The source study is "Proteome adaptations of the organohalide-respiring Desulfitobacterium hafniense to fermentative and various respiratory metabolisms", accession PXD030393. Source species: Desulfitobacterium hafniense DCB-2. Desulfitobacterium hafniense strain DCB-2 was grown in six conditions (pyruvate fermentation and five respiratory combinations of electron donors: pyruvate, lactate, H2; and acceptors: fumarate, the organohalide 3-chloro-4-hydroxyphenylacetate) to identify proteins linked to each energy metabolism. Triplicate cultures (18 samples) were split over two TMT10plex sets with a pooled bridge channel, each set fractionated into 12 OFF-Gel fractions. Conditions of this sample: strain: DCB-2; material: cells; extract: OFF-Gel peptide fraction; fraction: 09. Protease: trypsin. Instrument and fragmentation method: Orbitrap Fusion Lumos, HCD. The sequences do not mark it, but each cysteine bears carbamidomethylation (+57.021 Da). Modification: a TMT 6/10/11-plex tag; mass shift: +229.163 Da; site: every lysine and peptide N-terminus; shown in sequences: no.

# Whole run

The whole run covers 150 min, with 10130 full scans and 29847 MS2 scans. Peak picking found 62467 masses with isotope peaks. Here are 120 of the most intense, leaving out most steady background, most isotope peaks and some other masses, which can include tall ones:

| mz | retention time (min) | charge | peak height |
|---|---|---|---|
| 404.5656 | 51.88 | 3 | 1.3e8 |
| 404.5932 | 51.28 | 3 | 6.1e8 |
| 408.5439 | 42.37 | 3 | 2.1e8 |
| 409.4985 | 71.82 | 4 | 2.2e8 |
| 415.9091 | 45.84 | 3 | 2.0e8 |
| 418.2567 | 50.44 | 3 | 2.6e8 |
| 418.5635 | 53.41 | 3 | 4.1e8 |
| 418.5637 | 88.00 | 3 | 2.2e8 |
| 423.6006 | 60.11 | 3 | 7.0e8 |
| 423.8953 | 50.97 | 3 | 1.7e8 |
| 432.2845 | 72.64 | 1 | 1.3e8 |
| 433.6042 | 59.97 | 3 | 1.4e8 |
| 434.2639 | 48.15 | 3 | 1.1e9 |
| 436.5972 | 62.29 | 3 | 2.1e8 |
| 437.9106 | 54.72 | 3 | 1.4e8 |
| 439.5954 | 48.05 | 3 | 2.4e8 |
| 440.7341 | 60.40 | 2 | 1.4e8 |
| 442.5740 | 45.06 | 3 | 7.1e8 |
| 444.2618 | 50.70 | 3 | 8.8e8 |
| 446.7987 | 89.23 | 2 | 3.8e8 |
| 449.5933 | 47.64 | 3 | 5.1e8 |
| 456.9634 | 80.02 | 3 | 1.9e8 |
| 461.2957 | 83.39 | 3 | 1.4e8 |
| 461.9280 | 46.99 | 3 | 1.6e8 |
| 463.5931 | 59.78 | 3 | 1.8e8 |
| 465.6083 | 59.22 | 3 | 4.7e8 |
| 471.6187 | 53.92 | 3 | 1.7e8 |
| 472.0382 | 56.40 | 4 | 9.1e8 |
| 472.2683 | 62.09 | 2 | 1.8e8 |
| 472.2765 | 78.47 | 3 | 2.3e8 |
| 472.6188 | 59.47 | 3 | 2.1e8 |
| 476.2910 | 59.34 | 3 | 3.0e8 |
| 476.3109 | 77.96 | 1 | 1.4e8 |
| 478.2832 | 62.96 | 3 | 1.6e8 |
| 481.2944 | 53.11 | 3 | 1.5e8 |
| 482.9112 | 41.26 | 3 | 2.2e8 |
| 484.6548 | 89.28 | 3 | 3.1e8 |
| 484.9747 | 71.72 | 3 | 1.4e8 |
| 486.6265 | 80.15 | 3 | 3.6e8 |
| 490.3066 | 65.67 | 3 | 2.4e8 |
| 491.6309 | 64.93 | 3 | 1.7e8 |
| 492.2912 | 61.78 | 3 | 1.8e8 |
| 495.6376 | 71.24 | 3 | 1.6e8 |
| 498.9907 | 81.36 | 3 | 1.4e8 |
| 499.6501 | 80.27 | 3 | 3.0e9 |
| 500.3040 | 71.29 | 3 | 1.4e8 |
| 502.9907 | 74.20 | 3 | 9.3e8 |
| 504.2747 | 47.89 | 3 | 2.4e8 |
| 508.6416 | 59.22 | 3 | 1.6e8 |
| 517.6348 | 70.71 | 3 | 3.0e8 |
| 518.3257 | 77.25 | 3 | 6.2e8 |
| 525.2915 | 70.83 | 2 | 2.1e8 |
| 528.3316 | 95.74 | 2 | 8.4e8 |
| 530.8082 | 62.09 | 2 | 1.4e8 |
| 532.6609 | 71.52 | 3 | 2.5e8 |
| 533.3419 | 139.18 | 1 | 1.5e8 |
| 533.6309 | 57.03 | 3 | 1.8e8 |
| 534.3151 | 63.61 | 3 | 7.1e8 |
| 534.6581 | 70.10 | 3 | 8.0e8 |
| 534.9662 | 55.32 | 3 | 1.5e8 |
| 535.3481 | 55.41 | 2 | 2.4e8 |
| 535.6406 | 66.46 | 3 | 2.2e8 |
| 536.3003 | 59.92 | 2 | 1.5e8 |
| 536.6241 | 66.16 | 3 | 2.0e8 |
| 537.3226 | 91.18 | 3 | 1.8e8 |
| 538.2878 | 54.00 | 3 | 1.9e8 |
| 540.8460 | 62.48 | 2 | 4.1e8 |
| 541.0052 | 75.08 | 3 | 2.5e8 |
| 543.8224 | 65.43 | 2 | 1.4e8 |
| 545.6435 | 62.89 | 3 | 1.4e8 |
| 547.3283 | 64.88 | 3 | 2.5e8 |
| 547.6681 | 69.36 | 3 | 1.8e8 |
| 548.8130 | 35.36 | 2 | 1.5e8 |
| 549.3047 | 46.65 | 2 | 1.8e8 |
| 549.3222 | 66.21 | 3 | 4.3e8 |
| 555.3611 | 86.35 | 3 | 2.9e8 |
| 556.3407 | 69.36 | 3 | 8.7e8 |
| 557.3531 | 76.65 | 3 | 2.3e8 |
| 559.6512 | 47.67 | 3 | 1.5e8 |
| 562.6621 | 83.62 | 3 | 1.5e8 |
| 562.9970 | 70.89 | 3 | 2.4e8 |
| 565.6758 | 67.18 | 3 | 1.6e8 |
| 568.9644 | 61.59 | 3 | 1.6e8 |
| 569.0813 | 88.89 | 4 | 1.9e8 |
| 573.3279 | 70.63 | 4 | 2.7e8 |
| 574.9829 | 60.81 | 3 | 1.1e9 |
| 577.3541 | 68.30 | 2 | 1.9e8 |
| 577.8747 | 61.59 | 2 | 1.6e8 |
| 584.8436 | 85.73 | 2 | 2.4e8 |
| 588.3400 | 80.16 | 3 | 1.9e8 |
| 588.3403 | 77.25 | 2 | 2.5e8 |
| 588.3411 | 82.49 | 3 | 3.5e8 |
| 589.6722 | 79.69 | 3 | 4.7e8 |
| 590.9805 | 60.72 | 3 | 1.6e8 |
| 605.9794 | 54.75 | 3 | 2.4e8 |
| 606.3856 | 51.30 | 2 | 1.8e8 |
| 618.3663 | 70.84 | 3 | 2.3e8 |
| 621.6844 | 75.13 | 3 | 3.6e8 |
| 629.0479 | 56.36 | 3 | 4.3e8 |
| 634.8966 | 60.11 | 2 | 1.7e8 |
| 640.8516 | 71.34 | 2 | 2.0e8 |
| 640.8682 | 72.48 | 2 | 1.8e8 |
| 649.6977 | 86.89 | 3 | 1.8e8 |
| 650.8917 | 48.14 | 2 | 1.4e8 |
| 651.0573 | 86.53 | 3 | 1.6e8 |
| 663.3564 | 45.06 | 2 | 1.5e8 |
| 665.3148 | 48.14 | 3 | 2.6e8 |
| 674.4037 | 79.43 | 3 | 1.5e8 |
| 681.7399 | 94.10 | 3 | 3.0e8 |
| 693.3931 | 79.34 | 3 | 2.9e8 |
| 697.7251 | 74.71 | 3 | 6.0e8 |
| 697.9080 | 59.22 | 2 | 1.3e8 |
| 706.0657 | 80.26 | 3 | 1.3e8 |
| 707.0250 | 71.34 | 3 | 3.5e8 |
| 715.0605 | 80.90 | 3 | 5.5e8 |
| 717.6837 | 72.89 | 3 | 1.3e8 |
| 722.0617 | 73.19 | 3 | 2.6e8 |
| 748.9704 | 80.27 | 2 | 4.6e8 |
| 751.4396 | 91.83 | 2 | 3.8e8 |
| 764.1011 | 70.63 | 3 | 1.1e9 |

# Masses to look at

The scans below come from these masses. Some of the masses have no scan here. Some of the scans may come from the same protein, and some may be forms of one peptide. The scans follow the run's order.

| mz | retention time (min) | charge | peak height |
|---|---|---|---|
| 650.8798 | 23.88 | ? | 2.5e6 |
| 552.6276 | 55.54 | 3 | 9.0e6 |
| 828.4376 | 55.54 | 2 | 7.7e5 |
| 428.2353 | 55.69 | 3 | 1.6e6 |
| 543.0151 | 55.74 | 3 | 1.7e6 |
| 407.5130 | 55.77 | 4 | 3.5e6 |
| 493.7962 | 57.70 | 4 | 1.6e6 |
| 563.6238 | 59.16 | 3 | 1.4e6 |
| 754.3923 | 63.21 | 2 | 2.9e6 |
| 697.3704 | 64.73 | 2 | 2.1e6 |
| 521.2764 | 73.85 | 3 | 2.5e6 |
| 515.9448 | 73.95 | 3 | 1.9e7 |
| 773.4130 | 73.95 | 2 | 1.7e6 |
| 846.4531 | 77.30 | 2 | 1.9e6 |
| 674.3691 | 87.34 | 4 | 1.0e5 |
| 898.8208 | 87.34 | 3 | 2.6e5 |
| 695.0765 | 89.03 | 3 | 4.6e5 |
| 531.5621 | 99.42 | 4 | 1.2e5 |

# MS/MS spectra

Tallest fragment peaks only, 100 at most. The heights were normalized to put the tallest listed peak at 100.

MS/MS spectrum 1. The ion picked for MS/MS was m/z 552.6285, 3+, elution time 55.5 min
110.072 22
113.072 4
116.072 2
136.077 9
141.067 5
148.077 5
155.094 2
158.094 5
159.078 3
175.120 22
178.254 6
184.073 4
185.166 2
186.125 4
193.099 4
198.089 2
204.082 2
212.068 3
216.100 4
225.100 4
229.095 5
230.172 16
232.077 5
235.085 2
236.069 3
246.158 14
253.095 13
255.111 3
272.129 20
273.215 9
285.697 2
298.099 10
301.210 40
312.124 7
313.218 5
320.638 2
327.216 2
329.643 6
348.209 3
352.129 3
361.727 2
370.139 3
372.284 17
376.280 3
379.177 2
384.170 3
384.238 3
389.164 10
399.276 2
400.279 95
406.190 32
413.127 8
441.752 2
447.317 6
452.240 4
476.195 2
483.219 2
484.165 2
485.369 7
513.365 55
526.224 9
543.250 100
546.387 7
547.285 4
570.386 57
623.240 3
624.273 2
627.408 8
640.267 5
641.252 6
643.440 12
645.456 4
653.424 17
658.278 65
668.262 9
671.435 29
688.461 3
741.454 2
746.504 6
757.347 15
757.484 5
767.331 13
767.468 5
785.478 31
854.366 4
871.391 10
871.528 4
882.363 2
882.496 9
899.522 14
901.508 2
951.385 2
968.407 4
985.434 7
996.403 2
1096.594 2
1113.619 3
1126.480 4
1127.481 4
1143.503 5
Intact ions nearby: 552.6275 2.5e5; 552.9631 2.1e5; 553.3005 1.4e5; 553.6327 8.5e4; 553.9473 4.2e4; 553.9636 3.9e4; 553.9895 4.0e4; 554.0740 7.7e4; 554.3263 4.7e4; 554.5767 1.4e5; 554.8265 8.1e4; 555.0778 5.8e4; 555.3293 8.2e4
Fragment assignments:
ion	m/z
H immonium	110.072
internal GT-H2O	141.067
y(1)-NH3	158.094
internal GT	159.078
y(1)	175.120
internal TN-H2O	198.089
internal CA-CO	204.082
internal TN	216.100
internal DH-CO	225.100
internal NN	229.095
intact tag	230.172
internal CA	232.077
y(2)	246.158
internal DH	253.095
y(4)^2+	272.129
a(1)	273.215
internal HC	298.099
b(1)	301.210
y(5)-H2O^2+	320.638
y(5)^2+	329.643
a(2)	372.284
y(6)^2+	379.177
y(3)-NH3	389.164
b(2)	400.279
y(3)	406.190
internal DHC	413.127
internal DHCA	484.165
a(3)	485.369
b(3)	513.365
y(4)-NH3	526.224
y(4)	543.250
b(4)	570.386
y(5)-H2O	640.267
y(5)-NH3	641.252
a(5)	643.440
b(5)-H2O	653.424
y(5)	658.278
b(5)	671.435
y(6)	757.347
a(6)	757.484
b(6)-H2O	767.468
b(6)	785.478
y(7)-NH3	854.366
y(7)	871.391
a(7)	871.528
b(7)-NH3	882.496
b(7)	899.522
y(8)-NH3	968.407
y(8)	985.434
b(9)-NH3	1096.594
b(9)	1113.619
y(10)-NH3	1126.480
y(10)-NH3 isotope	1127.481
y(10)	1143.503
Candidate: AVIGTNNVDHCAR
Estimated confidence: secure
From: Formate dehydrogenase, alpha subunit (Dhaf_1398, B8FNS9)

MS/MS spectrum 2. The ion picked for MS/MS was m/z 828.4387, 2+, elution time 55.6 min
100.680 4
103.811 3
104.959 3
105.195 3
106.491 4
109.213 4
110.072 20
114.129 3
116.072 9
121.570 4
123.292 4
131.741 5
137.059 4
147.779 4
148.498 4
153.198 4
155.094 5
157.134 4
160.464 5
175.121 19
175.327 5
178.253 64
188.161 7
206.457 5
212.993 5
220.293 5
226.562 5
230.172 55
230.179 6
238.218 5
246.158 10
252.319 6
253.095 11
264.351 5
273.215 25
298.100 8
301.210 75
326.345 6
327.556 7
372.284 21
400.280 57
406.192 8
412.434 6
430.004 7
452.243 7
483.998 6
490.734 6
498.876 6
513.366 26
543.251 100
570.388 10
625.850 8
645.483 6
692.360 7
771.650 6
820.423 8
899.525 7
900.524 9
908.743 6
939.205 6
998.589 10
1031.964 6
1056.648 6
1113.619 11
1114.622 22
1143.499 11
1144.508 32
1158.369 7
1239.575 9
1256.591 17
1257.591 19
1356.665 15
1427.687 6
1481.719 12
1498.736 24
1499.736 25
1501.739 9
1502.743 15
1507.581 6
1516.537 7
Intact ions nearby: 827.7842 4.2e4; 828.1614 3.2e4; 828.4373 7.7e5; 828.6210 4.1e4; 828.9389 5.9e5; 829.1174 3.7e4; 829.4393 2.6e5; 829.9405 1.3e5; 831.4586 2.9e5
The same neutral mass as scan 1, at another charge and at about the same time. Shared peaks include scan 1's b(4), b(7), b(9), y(1), y(2), y(3), y(4) and y(10).
Fragment assignments:
ion	m/z
H immonium	110.072
y(1)	175.121
intact tag	230.172
y(2)	246.158
internal DH	253.095
a(1)	273.215
internal HC	298.100
b(1)	301.210
a(2)	372.284
b(2)	400.280
y(3)	406.192
b(3)	513.366
y(4)	543.251
b(4)	570.388
b(10)^2+	625.850
b(7)	899.525
b(8)	998.589
b(9)	1113.619
y(10)	1143.499
y(11)-NH3	1239.575
y(11)	1256.591
y(11) isotope	1257.591
Candidate: AVIGTNNVDHCAR
Estimated confidence: secure
From: Formate dehydrogenase, alpha subunit (Dhaf_1398, B8FNS9)

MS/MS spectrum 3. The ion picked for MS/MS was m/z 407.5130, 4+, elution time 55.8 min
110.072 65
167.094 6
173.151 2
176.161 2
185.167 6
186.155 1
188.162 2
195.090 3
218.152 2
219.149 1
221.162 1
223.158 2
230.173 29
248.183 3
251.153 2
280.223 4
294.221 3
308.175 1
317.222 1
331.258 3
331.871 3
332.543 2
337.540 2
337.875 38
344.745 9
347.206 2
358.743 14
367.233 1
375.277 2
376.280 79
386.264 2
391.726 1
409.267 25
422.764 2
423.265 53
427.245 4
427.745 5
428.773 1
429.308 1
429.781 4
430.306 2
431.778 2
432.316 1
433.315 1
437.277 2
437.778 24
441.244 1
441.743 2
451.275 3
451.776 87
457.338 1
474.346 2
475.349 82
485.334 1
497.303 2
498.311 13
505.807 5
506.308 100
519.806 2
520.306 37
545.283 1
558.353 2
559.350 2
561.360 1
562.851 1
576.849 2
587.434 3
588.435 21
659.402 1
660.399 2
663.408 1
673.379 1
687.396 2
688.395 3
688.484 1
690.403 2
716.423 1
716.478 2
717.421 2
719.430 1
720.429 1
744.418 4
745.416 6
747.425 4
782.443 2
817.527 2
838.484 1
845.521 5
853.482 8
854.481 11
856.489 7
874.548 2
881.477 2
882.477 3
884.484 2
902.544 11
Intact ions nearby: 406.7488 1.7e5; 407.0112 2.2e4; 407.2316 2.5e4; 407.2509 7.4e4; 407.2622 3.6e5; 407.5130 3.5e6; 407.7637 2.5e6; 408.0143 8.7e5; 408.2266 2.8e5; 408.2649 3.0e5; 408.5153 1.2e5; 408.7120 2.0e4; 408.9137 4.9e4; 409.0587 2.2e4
Fragment assignments:
ion	m/z
H immonium	110.072
internal GH-CO	167.094
internal GH	195.090
internal HL-CO	223.158
intact tag	230.173
internal HL	251.153
b(1)^2+	294.221
internal GHL	308.175
b(5)^3+	347.206
b(2)^2+	358.743
y(1)	376.280
b(3)^2+	423.265
b(4)^2+	451.776
y(2)-H2O	457.338
y(2)	475.349
b(5)^2+	520.306
b(6)^2+	576.849
b(1)	587.434
y(3)	588.435
a(2)	688.484
b(2)	716.478
a(3)	817.527
b(3)	845.521
a(4)	874.548
b(4)	902.544
Candidate: KEEGHLVK
Estimated confidence: secure
From: Stage 0 sporulation protein A homolog (Dhaf_4841, B8FZ84)

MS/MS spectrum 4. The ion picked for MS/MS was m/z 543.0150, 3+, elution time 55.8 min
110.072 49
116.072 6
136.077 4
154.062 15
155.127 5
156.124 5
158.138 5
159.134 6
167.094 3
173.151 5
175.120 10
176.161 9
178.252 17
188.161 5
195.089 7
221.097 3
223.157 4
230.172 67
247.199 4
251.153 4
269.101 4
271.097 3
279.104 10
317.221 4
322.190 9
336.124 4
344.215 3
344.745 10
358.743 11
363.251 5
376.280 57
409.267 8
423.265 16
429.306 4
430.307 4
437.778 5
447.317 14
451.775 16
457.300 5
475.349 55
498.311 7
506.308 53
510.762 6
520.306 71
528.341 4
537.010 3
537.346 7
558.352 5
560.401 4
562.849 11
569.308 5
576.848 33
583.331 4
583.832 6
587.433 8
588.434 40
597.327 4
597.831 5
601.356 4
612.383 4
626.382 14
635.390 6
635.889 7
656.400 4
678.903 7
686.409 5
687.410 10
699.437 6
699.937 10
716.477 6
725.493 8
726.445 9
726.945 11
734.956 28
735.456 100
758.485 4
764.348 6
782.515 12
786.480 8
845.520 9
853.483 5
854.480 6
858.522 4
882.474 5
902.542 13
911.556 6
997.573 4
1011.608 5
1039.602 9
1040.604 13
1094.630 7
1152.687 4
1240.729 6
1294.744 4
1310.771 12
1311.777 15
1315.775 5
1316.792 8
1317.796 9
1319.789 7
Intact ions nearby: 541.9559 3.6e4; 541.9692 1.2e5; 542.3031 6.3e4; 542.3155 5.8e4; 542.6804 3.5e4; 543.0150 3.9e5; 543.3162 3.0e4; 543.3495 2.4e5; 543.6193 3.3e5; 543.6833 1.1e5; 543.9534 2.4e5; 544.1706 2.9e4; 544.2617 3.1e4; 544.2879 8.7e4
Same neutral mass as scan 3, at another charge and at about the same time. Shared peaks include scan 3's b(3)^2+, b(4), b(4)^2+, b(5)^2+, b(6)^2+, y(1), y(2) and y(3).
Fragment assignments:
ion	m/z
H immonium	110.072
intact tag	230.172
b(2)^2+	358.743
y(4)^2+	363.251
y(1)	376.280
b(3)^2+	423.265
b(4)^2+	451.775
y(2)	475.349
b(5)^2+	520.306
parent-H2O^3+	537.010
b(6)^2+	576.848
b(1)	587.433
y(3)	588.434
b(7)^2+	626.382
b(2)	716.477
y(4)	725.493
y(5)	782.515
b(3)	845.520
b(4)	902.542
y(6)	911.556
a(5)	1011.608
b(5)	1039.602
y(7)	1040.604
b(6)	1152.687
Candidate: KEEGHLVK
Estimated confidence: secure
From: Stage 0 sporulation protein A homolog (Dhaf_4841, B8FZ84)

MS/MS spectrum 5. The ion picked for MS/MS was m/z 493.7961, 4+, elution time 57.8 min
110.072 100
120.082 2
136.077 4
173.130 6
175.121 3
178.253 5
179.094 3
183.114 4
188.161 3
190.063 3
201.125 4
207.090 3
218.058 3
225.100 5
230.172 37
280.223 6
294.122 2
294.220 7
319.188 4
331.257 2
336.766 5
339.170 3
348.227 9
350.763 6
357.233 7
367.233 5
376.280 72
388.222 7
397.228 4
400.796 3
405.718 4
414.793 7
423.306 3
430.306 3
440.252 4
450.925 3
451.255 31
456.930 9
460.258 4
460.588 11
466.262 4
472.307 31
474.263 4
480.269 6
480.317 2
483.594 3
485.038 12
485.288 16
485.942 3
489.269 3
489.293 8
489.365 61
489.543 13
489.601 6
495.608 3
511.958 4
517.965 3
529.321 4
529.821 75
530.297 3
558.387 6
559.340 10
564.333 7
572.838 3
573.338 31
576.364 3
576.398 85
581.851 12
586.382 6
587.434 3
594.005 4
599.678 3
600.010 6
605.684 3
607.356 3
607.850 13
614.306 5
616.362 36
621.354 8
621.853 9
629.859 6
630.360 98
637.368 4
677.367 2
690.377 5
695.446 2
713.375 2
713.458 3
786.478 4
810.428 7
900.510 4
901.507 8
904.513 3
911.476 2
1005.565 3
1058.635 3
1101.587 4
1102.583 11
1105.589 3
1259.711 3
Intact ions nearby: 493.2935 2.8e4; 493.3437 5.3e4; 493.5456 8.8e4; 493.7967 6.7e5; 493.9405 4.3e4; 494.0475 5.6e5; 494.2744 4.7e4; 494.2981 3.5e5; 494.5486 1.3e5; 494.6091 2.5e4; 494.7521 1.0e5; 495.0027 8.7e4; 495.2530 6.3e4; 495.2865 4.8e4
Fragment assignments:
ion	m/z
H immonium	110.072
internal SI-CO	173.130
internal SI-H2O	183.114
internal SI	201.125
internal HS-H2O	207.090
internal HS	225.100
intact tag	230.172
b(1)^2+	294.220
y(4)-H2O^2+	348.227
b(2)^2+	350.763
y(4)^2+	357.233
y(1)	376.280
b(3)^2+	414.793
b(8)^3+	466.262
b(4)^2+	472.307
parent-H2O^4+	489.293
y(2)	489.365
parent-NH3^4+	489.543
b(5)^2+	529.821
y(3)-H2O	558.387
b(6)-H2O^2+	564.333
b(6)^2+	573.338
y(3)	576.398
b(1)	587.434
b(7)-H2O^2+	621.354
b(7)-NH3^2+	621.853
b(7)^2+	630.360
b(8)-NH3^2+	690.377
y(4)-H2O	695.446
y(4)	713.458
b(5)	1058.635
b(7)	1259.711
Candidate: KLQDDSNHSIK
Estimated confidence: secure
From: Methyl-accepting chemotaxis sensory transducer with Cache sensor (Dhaf_3478, B8FQ35)

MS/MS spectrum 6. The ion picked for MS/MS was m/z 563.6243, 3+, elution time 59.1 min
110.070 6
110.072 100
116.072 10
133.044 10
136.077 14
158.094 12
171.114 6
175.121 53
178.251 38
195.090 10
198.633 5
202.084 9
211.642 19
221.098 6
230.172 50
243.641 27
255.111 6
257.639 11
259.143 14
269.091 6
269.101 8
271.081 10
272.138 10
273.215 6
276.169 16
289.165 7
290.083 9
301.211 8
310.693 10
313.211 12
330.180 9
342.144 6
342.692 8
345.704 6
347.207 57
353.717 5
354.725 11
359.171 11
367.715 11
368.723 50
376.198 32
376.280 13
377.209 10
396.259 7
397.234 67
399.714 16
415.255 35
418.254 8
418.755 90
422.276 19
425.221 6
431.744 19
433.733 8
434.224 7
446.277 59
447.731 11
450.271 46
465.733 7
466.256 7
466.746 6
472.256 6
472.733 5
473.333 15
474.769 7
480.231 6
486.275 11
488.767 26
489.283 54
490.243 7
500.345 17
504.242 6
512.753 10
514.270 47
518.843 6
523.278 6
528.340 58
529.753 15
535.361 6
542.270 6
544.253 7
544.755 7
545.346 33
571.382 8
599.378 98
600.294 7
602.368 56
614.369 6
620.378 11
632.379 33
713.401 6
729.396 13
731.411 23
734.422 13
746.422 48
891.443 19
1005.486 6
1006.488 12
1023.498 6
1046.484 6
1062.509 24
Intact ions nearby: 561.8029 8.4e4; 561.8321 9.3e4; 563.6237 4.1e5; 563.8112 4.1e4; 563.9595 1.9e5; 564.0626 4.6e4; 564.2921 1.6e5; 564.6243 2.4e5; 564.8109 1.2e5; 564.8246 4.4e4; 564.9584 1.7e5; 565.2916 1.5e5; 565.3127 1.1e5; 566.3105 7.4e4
Fragment assignments:
ion	m/z
H immonium	110.072
C(cam) immonium	133.044
y(1)-NH3	158.094
y(1)	175.121
intact tag	230.172
b(2)^2+	257.639
y(2)-NH3	272.138
y(2)	289.165
b(4)^2+	342.692
y(3)-NH3	359.171
y(3)	376.198
b(1)	377.209
b(5)^2+	399.714
b(2)-CH4SO	450.271
y(4)-NH3	472.256
a(2)	486.275
y(4)	489.283
b(2)	514.270
b(7)^2+	544.253
b(7)^2+ isotope	544.755
y(5)	602.368
b(4)-CH4SO	620.378
y(6)-H2O	713.401
y(6)	731.411
b(5)-CH4SO	734.422
y(7)	891.443
y(8)	1005.486
b(7)-CH4SO	1023.498
y(9)	1062.509
Candidate: M[Oxidation]HLGNCEIISNR
Estimated confidence: secure
From: HTH-type transcriptional regulatory protein TyrR (Dhaf_4639, B8FXN8)

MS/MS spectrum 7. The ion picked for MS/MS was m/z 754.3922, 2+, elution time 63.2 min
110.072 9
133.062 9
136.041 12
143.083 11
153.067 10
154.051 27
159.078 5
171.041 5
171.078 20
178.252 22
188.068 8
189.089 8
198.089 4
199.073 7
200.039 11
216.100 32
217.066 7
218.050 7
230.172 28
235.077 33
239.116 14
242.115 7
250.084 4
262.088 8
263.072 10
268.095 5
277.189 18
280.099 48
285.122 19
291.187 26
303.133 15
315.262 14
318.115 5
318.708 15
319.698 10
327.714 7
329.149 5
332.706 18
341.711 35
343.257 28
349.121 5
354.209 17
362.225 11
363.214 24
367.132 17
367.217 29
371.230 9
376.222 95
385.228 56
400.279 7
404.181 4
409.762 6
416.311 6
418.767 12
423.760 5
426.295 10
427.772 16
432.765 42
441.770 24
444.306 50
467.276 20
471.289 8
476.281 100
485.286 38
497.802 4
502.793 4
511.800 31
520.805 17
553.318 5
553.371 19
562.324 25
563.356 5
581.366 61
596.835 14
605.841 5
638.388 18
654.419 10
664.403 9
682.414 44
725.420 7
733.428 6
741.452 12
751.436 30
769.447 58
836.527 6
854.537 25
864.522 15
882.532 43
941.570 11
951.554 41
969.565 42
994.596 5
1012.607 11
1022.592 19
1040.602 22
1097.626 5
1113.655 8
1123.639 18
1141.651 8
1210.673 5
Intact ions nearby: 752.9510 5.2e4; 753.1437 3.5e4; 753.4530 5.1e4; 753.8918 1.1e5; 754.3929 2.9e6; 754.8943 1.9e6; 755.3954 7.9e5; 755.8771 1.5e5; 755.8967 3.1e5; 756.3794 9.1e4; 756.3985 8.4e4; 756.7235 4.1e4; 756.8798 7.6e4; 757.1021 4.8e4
Fragment assignments:
ion	m/z
H immonium	110.072
y(1)	133.062
internal SA	159.078
internal TS-H2O	171.078
internal TS	189.089
y(2)-CH4SO	216.100
internal SM[Oxidation]-H2O	217.066
intact tag	230.172
internal SM[Oxidation]	235.077
internal TH	239.116
y(2)-H2O	262.088
y(2)-NH3	263.072
y(2)	280.099
y(3)-CH4SO	303.133
a(1)	315.262
b(1)	343.257
y(3)-H2O	349.121
y(3)	367.132
y(4)-CH4SO	404.181
a(2)	416.311
b(2)-H2O	426.295
b(6)-H2O^2+	432.765
b(6)^2+	441.770
b(2)	444.306
b(7)-H2O^2+	476.281
b(7)^2+	485.286
b(8)-H2O^2+	511.800
b(8)^2+	520.805
a(3)	553.371
b(9)-H2O^2+	562.324
b(3)-H2O	563.356
b(3)	581.366
b(10)-H2O^2+	605.841
a(4)	654.419
b(4)-H2O	664.403
b(4)	682.414
a(5)	741.452
b(5)-H2O	751.436
b(5)	769.447
a(6)	854.537
b(6)-H2O	864.522
b(6)	882.532
a(7)	941.570
b(7)-H2O	951.554
b(7)	969.565
a(8)	1012.607
b(8)-H2O	1022.592
b(8)	1040.602
a(9)	1113.655
b(9)-H2O	1123.639
b(9)	1141.651
b(10)-H2O	1210.673
Candidate: LTHTSLSATSM[Oxidation]N
Estimated confidence: secure
From: Uncharacterized protein (Dhaf_0623, B8FV43)

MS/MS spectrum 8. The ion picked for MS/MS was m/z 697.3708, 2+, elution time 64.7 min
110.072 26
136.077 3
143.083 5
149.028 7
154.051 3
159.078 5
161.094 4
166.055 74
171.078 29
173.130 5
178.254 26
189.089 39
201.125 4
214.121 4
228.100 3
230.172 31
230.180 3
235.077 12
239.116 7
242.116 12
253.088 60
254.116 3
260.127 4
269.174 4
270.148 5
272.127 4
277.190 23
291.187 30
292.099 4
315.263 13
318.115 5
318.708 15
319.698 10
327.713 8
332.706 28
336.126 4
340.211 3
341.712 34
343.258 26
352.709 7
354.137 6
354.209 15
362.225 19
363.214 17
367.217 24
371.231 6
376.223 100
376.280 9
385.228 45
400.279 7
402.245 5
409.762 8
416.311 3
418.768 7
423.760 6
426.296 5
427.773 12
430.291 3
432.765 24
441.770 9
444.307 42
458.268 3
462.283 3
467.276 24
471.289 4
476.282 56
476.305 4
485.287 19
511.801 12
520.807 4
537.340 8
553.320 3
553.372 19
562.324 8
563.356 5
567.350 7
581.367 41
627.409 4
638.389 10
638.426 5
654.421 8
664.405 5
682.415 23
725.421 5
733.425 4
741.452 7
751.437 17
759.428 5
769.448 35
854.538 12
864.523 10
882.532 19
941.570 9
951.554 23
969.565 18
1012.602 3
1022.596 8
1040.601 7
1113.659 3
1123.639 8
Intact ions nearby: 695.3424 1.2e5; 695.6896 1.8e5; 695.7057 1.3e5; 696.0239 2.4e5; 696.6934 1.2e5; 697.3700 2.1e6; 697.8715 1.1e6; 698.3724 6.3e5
Compared with scan 7, the neutral mass is about 114.04 Da lighter. Shared peaks include that scan's b(4), b(5), b(6), b(6)^2+, b(7), b(7)^2+, b(8) and b(8)^2+. Moved by the same mass: scan 7's y(2) to 166.055 (y(1) here), y(3) to 253.088 (y(2) here).
Fragment assignments:
ion	m/z
H immonium	110.072
internal SA	159.078
y(1)	166.055
internal SL-CO	173.130
y(2)-CH4SO	189.089
internal SL	201.125
intact tag	230.172
y(2)-H2O	235.077
internal TH	239.116
internal SAT-H2O	242.116
y(2)	253.088
internal SAT	260.127
a(1)	315.263
y(3)-H2O	336.126
b(1)	343.258
y(3)	354.137
b(5)-H2O^2+	376.223
b(5)^2+	385.228
a(2)	416.311
b(2)-H2O	426.296
b(6)-H2O^2+	432.765
b(6)^2+	441.770
b(2)	444.307
b(7)-H2O^2+	476.282
b(7)^2+	485.287
b(8)-H2O^2+	511.801
b(8)^2+	520.807
a(3)	553.372
b(9)-H2O^2+	562.324
b(3)-H2O	563.356
b(3)	581.367
a(4)	654.421
b(4)-H2O	664.405
b(4)	682.415
a(5)	741.452
b(5)-H2O	751.437
b(5)	769.448
a(6)	854.538
b(6)-H2O	864.523
b(6)	882.532
a(7)	941.570
b(7)-H2O	951.554
b(7)	969.565
b(8)-H2O	1022.596
b(8)	1040.601
b(9)-H2O	1123.639
Candidate: LTHTSLSATSM[Oxidation]
Estimated confidence: secure
From: Uncharacterized protein (Dhaf_0623, B8FV43)

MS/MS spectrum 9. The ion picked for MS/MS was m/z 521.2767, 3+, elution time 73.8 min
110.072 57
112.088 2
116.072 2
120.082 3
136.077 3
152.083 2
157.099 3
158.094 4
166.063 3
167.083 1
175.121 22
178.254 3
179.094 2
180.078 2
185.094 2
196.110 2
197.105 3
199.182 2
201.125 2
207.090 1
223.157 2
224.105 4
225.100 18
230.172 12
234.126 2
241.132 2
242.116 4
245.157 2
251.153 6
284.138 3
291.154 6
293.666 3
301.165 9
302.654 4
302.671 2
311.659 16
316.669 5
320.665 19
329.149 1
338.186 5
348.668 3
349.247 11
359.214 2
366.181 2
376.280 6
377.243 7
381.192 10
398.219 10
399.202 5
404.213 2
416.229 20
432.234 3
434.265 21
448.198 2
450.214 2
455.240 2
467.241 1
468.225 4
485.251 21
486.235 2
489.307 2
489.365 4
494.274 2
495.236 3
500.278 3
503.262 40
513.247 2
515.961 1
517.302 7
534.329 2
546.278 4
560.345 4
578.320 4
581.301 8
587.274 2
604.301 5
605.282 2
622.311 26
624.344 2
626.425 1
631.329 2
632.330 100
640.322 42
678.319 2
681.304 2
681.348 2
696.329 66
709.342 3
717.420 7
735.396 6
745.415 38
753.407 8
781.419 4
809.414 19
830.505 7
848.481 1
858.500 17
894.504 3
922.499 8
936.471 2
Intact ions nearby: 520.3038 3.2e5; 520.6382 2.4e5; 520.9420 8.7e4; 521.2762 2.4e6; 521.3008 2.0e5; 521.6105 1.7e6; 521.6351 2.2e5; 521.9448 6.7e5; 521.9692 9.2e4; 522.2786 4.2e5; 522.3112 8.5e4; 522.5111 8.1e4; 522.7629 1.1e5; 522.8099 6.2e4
Fragment assignments:
ion	m/z
H immonium	110.072
R-NH3 immonium	112.088
F immonium	120.082
y(1)-NH3	158.094
y(1)	175.121
internal HS-CO	197.105
internal HS-H2O	207.090
internal IH-CO	223.157
internal HS	225.100
intact tag	230.172
internal P[Oxidation]Q	242.116
internal IH	251.153
y(5)-H2O^2+	311.659
y(5)^2+	320.665
internal SP[Oxidation]Q	329.149
internal IHS	338.186
a(1)	349.247
b(1)	377.243
y(3)-H2O	398.219
y(3)-NH3	399.202
y(3)	416.229
b(2)	434.265
y(4)-H2O	485.251
y(4)-NH3	486.235
y(4)	503.262
b(3)-CH4SO	517.302
b(3)	581.301
y(5)-H2O	622.311
b(4)-CH4SO	632.330
y(5)	640.322
b(4)-H2O	678.319
b(4)	696.329
y(6)-H2O	735.396
b(5)-CH4SO	745.415
y(6)	753.407
a(5)	781.419
b(5)	809.414
y(7)-H2O	848.481
b(6)-CH4SO	858.500
a(6)	894.504
b(6)	922.499
Candidate: FGM[Oxidation]DLIHSP[Oxidation]QR
Estimated confidence: favoured
From: Formate dehydrogenase, alpha subunit (Dhaf_1398, B8FNS9), if the peptide is right

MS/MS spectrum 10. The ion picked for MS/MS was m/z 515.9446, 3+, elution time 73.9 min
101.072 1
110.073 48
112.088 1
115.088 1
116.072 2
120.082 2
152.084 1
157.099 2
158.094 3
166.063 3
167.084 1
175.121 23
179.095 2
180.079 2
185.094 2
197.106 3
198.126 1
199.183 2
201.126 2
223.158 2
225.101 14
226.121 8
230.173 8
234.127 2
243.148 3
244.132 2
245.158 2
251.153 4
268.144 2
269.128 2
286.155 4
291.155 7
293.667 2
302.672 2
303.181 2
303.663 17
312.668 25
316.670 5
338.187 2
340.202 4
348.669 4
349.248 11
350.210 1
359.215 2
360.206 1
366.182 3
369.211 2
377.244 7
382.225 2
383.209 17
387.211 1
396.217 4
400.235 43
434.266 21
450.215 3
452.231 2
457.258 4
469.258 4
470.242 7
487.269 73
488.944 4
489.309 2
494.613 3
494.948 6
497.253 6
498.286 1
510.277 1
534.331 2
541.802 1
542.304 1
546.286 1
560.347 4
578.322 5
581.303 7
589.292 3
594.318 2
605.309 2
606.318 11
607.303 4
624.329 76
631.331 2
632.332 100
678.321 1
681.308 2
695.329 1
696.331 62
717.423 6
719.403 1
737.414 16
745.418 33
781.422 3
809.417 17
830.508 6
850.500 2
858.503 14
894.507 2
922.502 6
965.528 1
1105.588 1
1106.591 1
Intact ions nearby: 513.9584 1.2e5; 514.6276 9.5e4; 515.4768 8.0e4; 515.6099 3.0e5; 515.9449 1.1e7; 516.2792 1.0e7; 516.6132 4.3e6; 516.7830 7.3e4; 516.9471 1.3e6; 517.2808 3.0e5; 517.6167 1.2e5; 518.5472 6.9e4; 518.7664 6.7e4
Fragment assignments:
ion	m/z
Q immonium	101.072
H immonium	110.073
R-NH3 immonium	112.088
F immonium	120.082
internal SP-CO	157.099
y(1)-NH3	158.094
internal SP-H2O	167.084
y(1)	175.121
internal SP	185.094
internal HS-CO	197.106
internal PQ-CO	198.126
internal IH-CO	223.158
internal HS	225.101
internal PQ	226.121
intact tag	230.173
internal IH	251.153
y(2)-NH3	286.155
y(2)	303.181
y(5)-H2O^2+	303.663
y(5)^2+	312.668
internal IHS	338.187
a(1)	349.248
y(6)-H2O^2+	360.206
y(6)^2+	369.211
b(1)	377.244
y(3)-H2O	382.225
y(3)-NH3	383.209
y(3)	400.235
b(2)	434.266
internal HSPQ	450.215
y(4)-H2O	469.258
y(4)-NH3	470.242
y(4)	487.269
parent-CH4SO^3+	494.613
b(3)	581.303
y(5)-H2O	606.318
y(5)-NH3	607.303
y(5)	624.329
b(4)-CH4SO	632.332
b(4)-H2O	678.321
b(4)	696.331
y(6)-H2O	719.403
y(6)	737.414
b(5)-CH4SO	745.418
a(5)	781.422
b(5)	809.417
y(7)	850.500
b(6)-CH4SO	858.503
a(6)	894.507
b(6)	922.502
y(8)	965.528
y(10)-CH4SO	1105.588
y(10)-CH4SO isotope	1106.591
Candidate: FGM[Oxidation]DLIHSPQR
Estimated confidence: secure
From: Formate dehydrogenase, alpha subunit (Dhaf_1398, B8FNS9)

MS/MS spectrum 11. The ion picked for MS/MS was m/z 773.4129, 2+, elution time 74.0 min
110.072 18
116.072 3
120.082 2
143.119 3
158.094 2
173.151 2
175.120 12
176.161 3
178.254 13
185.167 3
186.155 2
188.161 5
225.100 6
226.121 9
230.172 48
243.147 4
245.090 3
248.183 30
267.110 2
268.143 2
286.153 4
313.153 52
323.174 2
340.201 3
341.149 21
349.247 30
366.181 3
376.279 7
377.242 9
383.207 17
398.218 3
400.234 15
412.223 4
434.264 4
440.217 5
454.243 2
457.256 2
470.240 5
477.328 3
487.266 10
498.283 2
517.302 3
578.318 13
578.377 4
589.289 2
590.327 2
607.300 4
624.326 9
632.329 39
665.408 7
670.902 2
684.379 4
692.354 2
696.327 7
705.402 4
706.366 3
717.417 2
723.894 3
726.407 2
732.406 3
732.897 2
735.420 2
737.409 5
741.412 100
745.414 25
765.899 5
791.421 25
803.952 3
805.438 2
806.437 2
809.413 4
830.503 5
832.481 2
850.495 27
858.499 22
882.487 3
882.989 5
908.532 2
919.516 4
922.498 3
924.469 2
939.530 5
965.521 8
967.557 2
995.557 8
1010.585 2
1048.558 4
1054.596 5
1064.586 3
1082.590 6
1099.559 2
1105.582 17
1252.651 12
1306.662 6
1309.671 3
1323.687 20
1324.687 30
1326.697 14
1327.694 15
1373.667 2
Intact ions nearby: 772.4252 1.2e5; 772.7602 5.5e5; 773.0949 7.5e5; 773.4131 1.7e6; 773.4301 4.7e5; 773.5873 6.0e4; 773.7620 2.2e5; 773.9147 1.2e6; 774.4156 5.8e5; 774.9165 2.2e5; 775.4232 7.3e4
Same neutral mass as scan 10, in a different charge state and at about the same time. Recurring here: that scan's b(6), y(1), y(3), y(4), y(5), y(6), y(7) and y(8).
Fragment assignments:
ion	m/z
H immonium	110.072
F immonium	120.082
y(1)-NH3	158.094
y(1)	175.120
intact tag	230.172
y(2)-NH3	286.153
internal SPQ	313.153
a(1)	349.247
b(1)	377.242
y(3)-NH3	383.207
y(3)	400.234
b(2)	434.264
y(4)-NH3	470.240
y(4)	487.266
b(3)-CH4SO	517.302
y(5)-NH3	607.300
y(5)	624.326
b(4)-CH4SO	632.329
b(4)	696.327
y(6)	737.409
parent-CH4SO^2+	741.412
b(5)-CH4SO	745.414
b(5)	809.413
y(7)-H2O	832.481
y(7)	850.495
b(6)-CH4SO	858.499
b(6)	922.498
y(8)	965.521
b(7)-CH4SO	995.557
y(9)-CH4SO	1048.558
b(8)-CH4SO	1082.590
y(10)-CH4SO	1105.582
Candidate: FGM[Oxidation]DLIHSPQR
Estimated confidence: secure
From: Formate dehydrogenase, alpha subunit (Dhaf_1398, B8FNS9)

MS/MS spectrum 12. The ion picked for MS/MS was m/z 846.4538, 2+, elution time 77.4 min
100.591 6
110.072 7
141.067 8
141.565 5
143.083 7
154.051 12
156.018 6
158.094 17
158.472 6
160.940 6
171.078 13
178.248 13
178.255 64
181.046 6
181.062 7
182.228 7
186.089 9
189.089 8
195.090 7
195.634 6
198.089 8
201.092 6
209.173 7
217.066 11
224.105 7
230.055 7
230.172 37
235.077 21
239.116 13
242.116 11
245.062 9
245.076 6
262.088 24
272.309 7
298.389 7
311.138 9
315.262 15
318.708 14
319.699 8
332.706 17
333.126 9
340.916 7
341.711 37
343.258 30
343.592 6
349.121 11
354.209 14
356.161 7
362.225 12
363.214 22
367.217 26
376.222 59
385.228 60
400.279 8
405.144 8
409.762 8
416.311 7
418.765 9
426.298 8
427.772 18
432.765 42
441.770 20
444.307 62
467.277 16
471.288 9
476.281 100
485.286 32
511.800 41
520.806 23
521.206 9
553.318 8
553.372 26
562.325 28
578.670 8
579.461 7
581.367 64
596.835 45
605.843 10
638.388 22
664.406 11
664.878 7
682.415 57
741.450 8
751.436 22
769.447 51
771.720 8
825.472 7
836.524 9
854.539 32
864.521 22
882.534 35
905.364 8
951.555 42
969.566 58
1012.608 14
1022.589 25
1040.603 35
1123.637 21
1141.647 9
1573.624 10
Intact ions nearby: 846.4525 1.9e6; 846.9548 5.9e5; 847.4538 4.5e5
Compared with scan 7, this peptide measures about 184.12 Da heavier. The peaks in common include that scan's b(4), b(5), b(6), b(7), b(7)^2+, b(8), b(8)^2+ and b(9).
Fragment assignments:
ion	m/z
H immonium	110.072
internal NA-CO	158.094
internal TS-H2O	171.078
internal NA	186.089
internal TS	189.089
internal SM[Oxidation]-H2O	217.066
intact tag	230.172
internal SM[Oxidation]	235.077
internal TH	239.116
internal M[Oxidation]N	262.088
a(1)	315.262
internal M[Oxidation]NA	333.126
b(1)	343.258
internal SM[Oxidation]N	349.121
a(2)	416.311
b(2)-H2O	426.298
b(2)	444.307
b(7)-H2O^2+	476.281
b(7)^2+	485.286
b(8)-H2O^2+	511.800
b(8)^2+	520.806
a(3)	553.372
b(9)-H2O^2+	562.325
b(3)	581.367
b(10)-H2O^2+	605.843
b(4)-H2O	664.406
b(4)	682.415
a(5)	741.450
b(5)-H2O	751.436
b(5)	769.447
a(6)	854.539
b(6)-H2O	864.521
b(6)	882.534
b(7)-H2O	951.555
b(7)	969.566
a(8)	1012.608
b(8)-H2O	1022.589
b(8)	1040.603
b(9)-H2O	1123.637
b(9)	1141.647
Candidate: LTHTSLSATSM[Oxidation]NAL
Estimated confidence: secure
From: Uncharacterized protein (Dhaf_0623, B8FV43)

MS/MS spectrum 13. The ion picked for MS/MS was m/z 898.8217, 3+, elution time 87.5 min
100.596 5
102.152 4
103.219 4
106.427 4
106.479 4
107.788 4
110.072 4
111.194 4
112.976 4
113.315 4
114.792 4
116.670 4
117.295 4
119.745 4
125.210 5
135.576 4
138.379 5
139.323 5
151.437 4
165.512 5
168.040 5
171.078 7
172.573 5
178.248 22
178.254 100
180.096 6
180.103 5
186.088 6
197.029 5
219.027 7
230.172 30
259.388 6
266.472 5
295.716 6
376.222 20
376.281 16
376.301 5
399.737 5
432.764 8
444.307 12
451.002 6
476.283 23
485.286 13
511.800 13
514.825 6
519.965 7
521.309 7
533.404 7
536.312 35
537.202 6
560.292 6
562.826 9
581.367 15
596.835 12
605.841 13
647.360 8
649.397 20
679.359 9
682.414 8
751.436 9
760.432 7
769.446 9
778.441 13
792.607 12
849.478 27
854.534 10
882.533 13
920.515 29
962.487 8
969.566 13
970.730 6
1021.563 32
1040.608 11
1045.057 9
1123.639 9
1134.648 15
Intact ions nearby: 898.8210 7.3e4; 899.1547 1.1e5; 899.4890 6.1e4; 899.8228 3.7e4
Against scan 12, the neutral mass is about 1002.55 Da heavier. Recurring here: that scan's b(2), b(3), b(4), b(5), b(6), b(7), b(7)^2+ and b(8).
Fragment assignments:
ion	m/z
H immonium	110.072
internal NA	186.088
intact tag	230.172
b(5)-H2O^2+	376.222
y(1)	376.281
b(6)-H2O^2+	432.764
b(2)	444.307
b(7)-H2O^2+	476.283
b(7)^2+	485.286
b(8)-H2O^2+	511.800
y(2)	536.312
b(3)	581.367
b(10)-H2O^2+	605.841
y(3)	649.397
b(11)-H2O^2+	679.359
b(4)	682.414
b(5)-H2O	751.436
y(4)-H2O	760.432
b(5)	769.446
y(4)	778.441
y(5)	849.478
a(6)	854.534
b(6)	882.533
y(6)	920.515
b(7)	969.566
y(7)	1021.563
b(8)	1040.608
b(9)-H2O	1123.639
y(8)	1134.648
Candidate: LTHTSLSATSM[Oxidation]NALTAAELCK
Estimated confidence: secure
From: Uncharacterized protein (Dhaf_0623, B8FV43)

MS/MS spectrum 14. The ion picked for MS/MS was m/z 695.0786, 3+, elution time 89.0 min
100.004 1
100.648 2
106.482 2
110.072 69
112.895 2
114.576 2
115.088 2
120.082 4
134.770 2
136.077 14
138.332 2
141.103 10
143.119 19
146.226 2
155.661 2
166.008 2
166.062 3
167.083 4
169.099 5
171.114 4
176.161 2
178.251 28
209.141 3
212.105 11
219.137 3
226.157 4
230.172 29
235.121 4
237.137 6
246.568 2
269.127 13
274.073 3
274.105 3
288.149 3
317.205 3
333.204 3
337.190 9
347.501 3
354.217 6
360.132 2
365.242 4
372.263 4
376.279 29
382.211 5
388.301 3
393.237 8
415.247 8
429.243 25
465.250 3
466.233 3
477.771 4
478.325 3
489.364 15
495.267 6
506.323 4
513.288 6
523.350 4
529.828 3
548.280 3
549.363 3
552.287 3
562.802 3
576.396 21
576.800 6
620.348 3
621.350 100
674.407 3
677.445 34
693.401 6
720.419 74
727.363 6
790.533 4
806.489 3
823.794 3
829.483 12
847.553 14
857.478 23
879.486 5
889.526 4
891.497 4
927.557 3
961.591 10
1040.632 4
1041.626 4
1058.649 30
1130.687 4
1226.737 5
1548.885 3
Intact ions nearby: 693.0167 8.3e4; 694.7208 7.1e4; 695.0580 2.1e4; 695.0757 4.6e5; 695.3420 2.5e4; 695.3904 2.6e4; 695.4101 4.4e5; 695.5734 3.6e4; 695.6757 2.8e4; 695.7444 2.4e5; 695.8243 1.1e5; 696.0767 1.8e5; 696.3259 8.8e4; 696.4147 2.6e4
Fragment assignments:
ion	m/z
H immonium	110.072
Y immonium	136.077
internal PA-CO	141.103
internal GL-CO	143.119
internal PA	169.099
internal GL	171.114
internal VH-CO	209.141
internal PN	212.105
intact tag	230.172
internal HP	235.121
internal VH	237.137
internal PNG	269.127
a(1)	365.242
y(1)	376.279
internal PNGL	382.211
b(1)	393.237
b(5)^2+	429.243
internal IDVH	465.250
b(6)^2+	477.771
a(2)	478.325
y(2)	489.364
b(2)	506.323
b(7)^2+	513.288
y(8)^2+	529.828
y(3)	576.396
b(3)	621.350
y(4)	677.445
b(4)	720.419
y(5)	790.533
a(5)	829.483
y(6)	847.553
b(5)	857.478
y(7)	961.591
y(8)-H2O	1040.632
y(8)-NH3	1041.626
y(8)	1058.649
y(10)	1226.737
Candidate: YIDVHPAPNGLTSLK
Estimated confidence: secure
From: HTH-type transcriptional regulatory protein TyrR (Dhaf_4639, B8FXN8)

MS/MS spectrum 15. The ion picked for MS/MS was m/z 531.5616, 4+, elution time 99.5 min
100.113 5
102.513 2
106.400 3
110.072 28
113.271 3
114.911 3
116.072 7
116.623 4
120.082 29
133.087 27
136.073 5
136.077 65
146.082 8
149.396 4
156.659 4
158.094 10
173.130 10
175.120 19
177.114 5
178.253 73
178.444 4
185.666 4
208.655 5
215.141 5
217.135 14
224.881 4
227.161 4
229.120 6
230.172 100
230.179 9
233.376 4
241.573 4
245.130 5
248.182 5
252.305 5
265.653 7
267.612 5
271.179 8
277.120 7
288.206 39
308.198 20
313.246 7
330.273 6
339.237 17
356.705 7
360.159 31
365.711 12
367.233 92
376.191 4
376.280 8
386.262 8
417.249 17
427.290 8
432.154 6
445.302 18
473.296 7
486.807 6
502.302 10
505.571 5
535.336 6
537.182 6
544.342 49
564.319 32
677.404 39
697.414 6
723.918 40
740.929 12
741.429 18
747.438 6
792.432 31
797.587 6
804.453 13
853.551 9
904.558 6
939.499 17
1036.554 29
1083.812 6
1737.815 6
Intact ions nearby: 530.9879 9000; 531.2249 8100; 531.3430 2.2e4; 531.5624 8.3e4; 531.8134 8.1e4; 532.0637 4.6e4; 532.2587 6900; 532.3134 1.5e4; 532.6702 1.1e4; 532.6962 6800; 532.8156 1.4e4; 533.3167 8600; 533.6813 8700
Fragment assignments:
ion	m/z
H immonium	110.072
F immonium	120.082
Y immonium	136.077
y(1)-NH3	158.094
y(1)	175.120
internal PF-CO	217.135
internal DL	229.120
intact tag	230.172
internal PF	245.130
b(2)^2+	265.653
y(2)-NH3	271.179
internal FE	277.120
y(2)	288.206
a(1)	339.237
b(4)-H2O^2+	356.705
internal PFD	360.159
b(4)^2+	365.711
b(1)	367.233
internal FDL	376.191
y(3)	417.249
internal SK-H2O	427.290
internal SK	445.302
a(2)	502.302
b(5)-H2O^2+	535.336
b(5)^2+	544.342
y(4)	564.319
y(5)	677.404
y(9)^2+	697.414
b(8)^2+	723.918
y(10)^2+	740.929
y(10)^2+ isotope	741.429
y(6)	792.432
y(7)	939.499
y(8)	1036.554
Candidate: HYISKPFDLFELR
Estimated confidence: secure
From: Stage 0 sporulation protein A homolog (Dhaf_4841, B8FZ84)

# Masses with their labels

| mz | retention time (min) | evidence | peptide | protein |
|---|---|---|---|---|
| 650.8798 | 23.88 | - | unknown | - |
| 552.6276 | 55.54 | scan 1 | AVIGTNNVDHCAR | Formate dehydrogenase, alpha subunit (B8FNS9) |
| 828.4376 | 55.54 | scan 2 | AVIGTNNVDHCAR | Formate dehydrogenase, alpha subunit (B8FNS9) |
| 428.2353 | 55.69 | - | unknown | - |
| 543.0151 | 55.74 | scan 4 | KEEGHLVK | Stage 0 sporulation protein A homolog (B8FZ84) |
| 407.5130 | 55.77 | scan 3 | KEEGHLVK | Stage 0 sporulation protein A homolog (B8FZ84) |
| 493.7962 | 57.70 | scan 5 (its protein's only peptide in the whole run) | KLQDDSNHSIK | Methyl-accepting chemotaxis sensory transducer with Cache sensor (B8FQ35) (rests on one peptide) |
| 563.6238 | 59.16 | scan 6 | M[Oxidation]HLGNCEIISNR | HTH-type transcriptional regulatory protein TyrR (B8FXN8) |
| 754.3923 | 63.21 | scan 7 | LTHTSLSATSM[Oxidation]N | Uncharacterized protein (B8FV43) |
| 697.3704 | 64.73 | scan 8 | LTHTSLSATSM[Oxidation] | Uncharacterized protein (B8FV43) |
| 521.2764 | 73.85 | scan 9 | FGM[Oxidation]DLIHSP[Oxidation]QR (uncertain) | Formate dehydrogenase, alpha subunit (B8FNS9), if the peptide is right |
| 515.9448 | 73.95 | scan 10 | FGM[Oxidation]DLIHSPQR | Formate dehydrogenase, alpha subunit (B8FNS9) |
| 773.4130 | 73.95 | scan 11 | FGM[Oxidation]DLIHSPQR | Formate dehydrogenase, alpha subunit (B8FNS9) |
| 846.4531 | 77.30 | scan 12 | LTHTSLSATSM[Oxidation]NAL | Uncharacterized protein (B8FV43) |
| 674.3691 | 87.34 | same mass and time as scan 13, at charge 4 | LTHTSLSATSM[Oxidation]NALTAAELCK | Uncharacterized protein (B8FV43) |
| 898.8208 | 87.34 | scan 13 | LTHTSLSATSM[Oxidation]NALTAAELCK | Uncharacterized protein (B8FV43) |
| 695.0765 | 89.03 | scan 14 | YIDVHPAPNGLTSLK | HTH-type transcriptional regulatory protein TyrR (B8FXN8) |
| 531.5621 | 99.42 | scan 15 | HYISKPFDLFELR | Stage 0 sporulation protein A homolog (B8FZ84) |

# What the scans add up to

- Scans 1, 2, 10 and 11: 2 peptides of Formate dehydrogenase, alpha subunit (Dhaf_1398, B8FNS9). These scans cover residues 267-277 and 339-351 of its 893 residues. Scan 9 may belong here too.
- Scans 3, 4 and 15: 2 peptides of Stage 0 sporulation protein A homolog (Dhaf_4841, B8FZ84). These scans cover residues 22-29 and 98-110 of its 118 residues.
- Scans 6 and 14: 2 peptides of HTH-type transcriptional regulatory protein TyrR (Dhaf_4639, B8FXN8). These scans cover residues 78-89 and 512-526 of its 574 residues.
- Scans 7, 8, 12 and 13: 4 peptides of Uncharacterized protein (Dhaf_0623, B8FV43). These scans cover residues 168-188 of its 339 residues.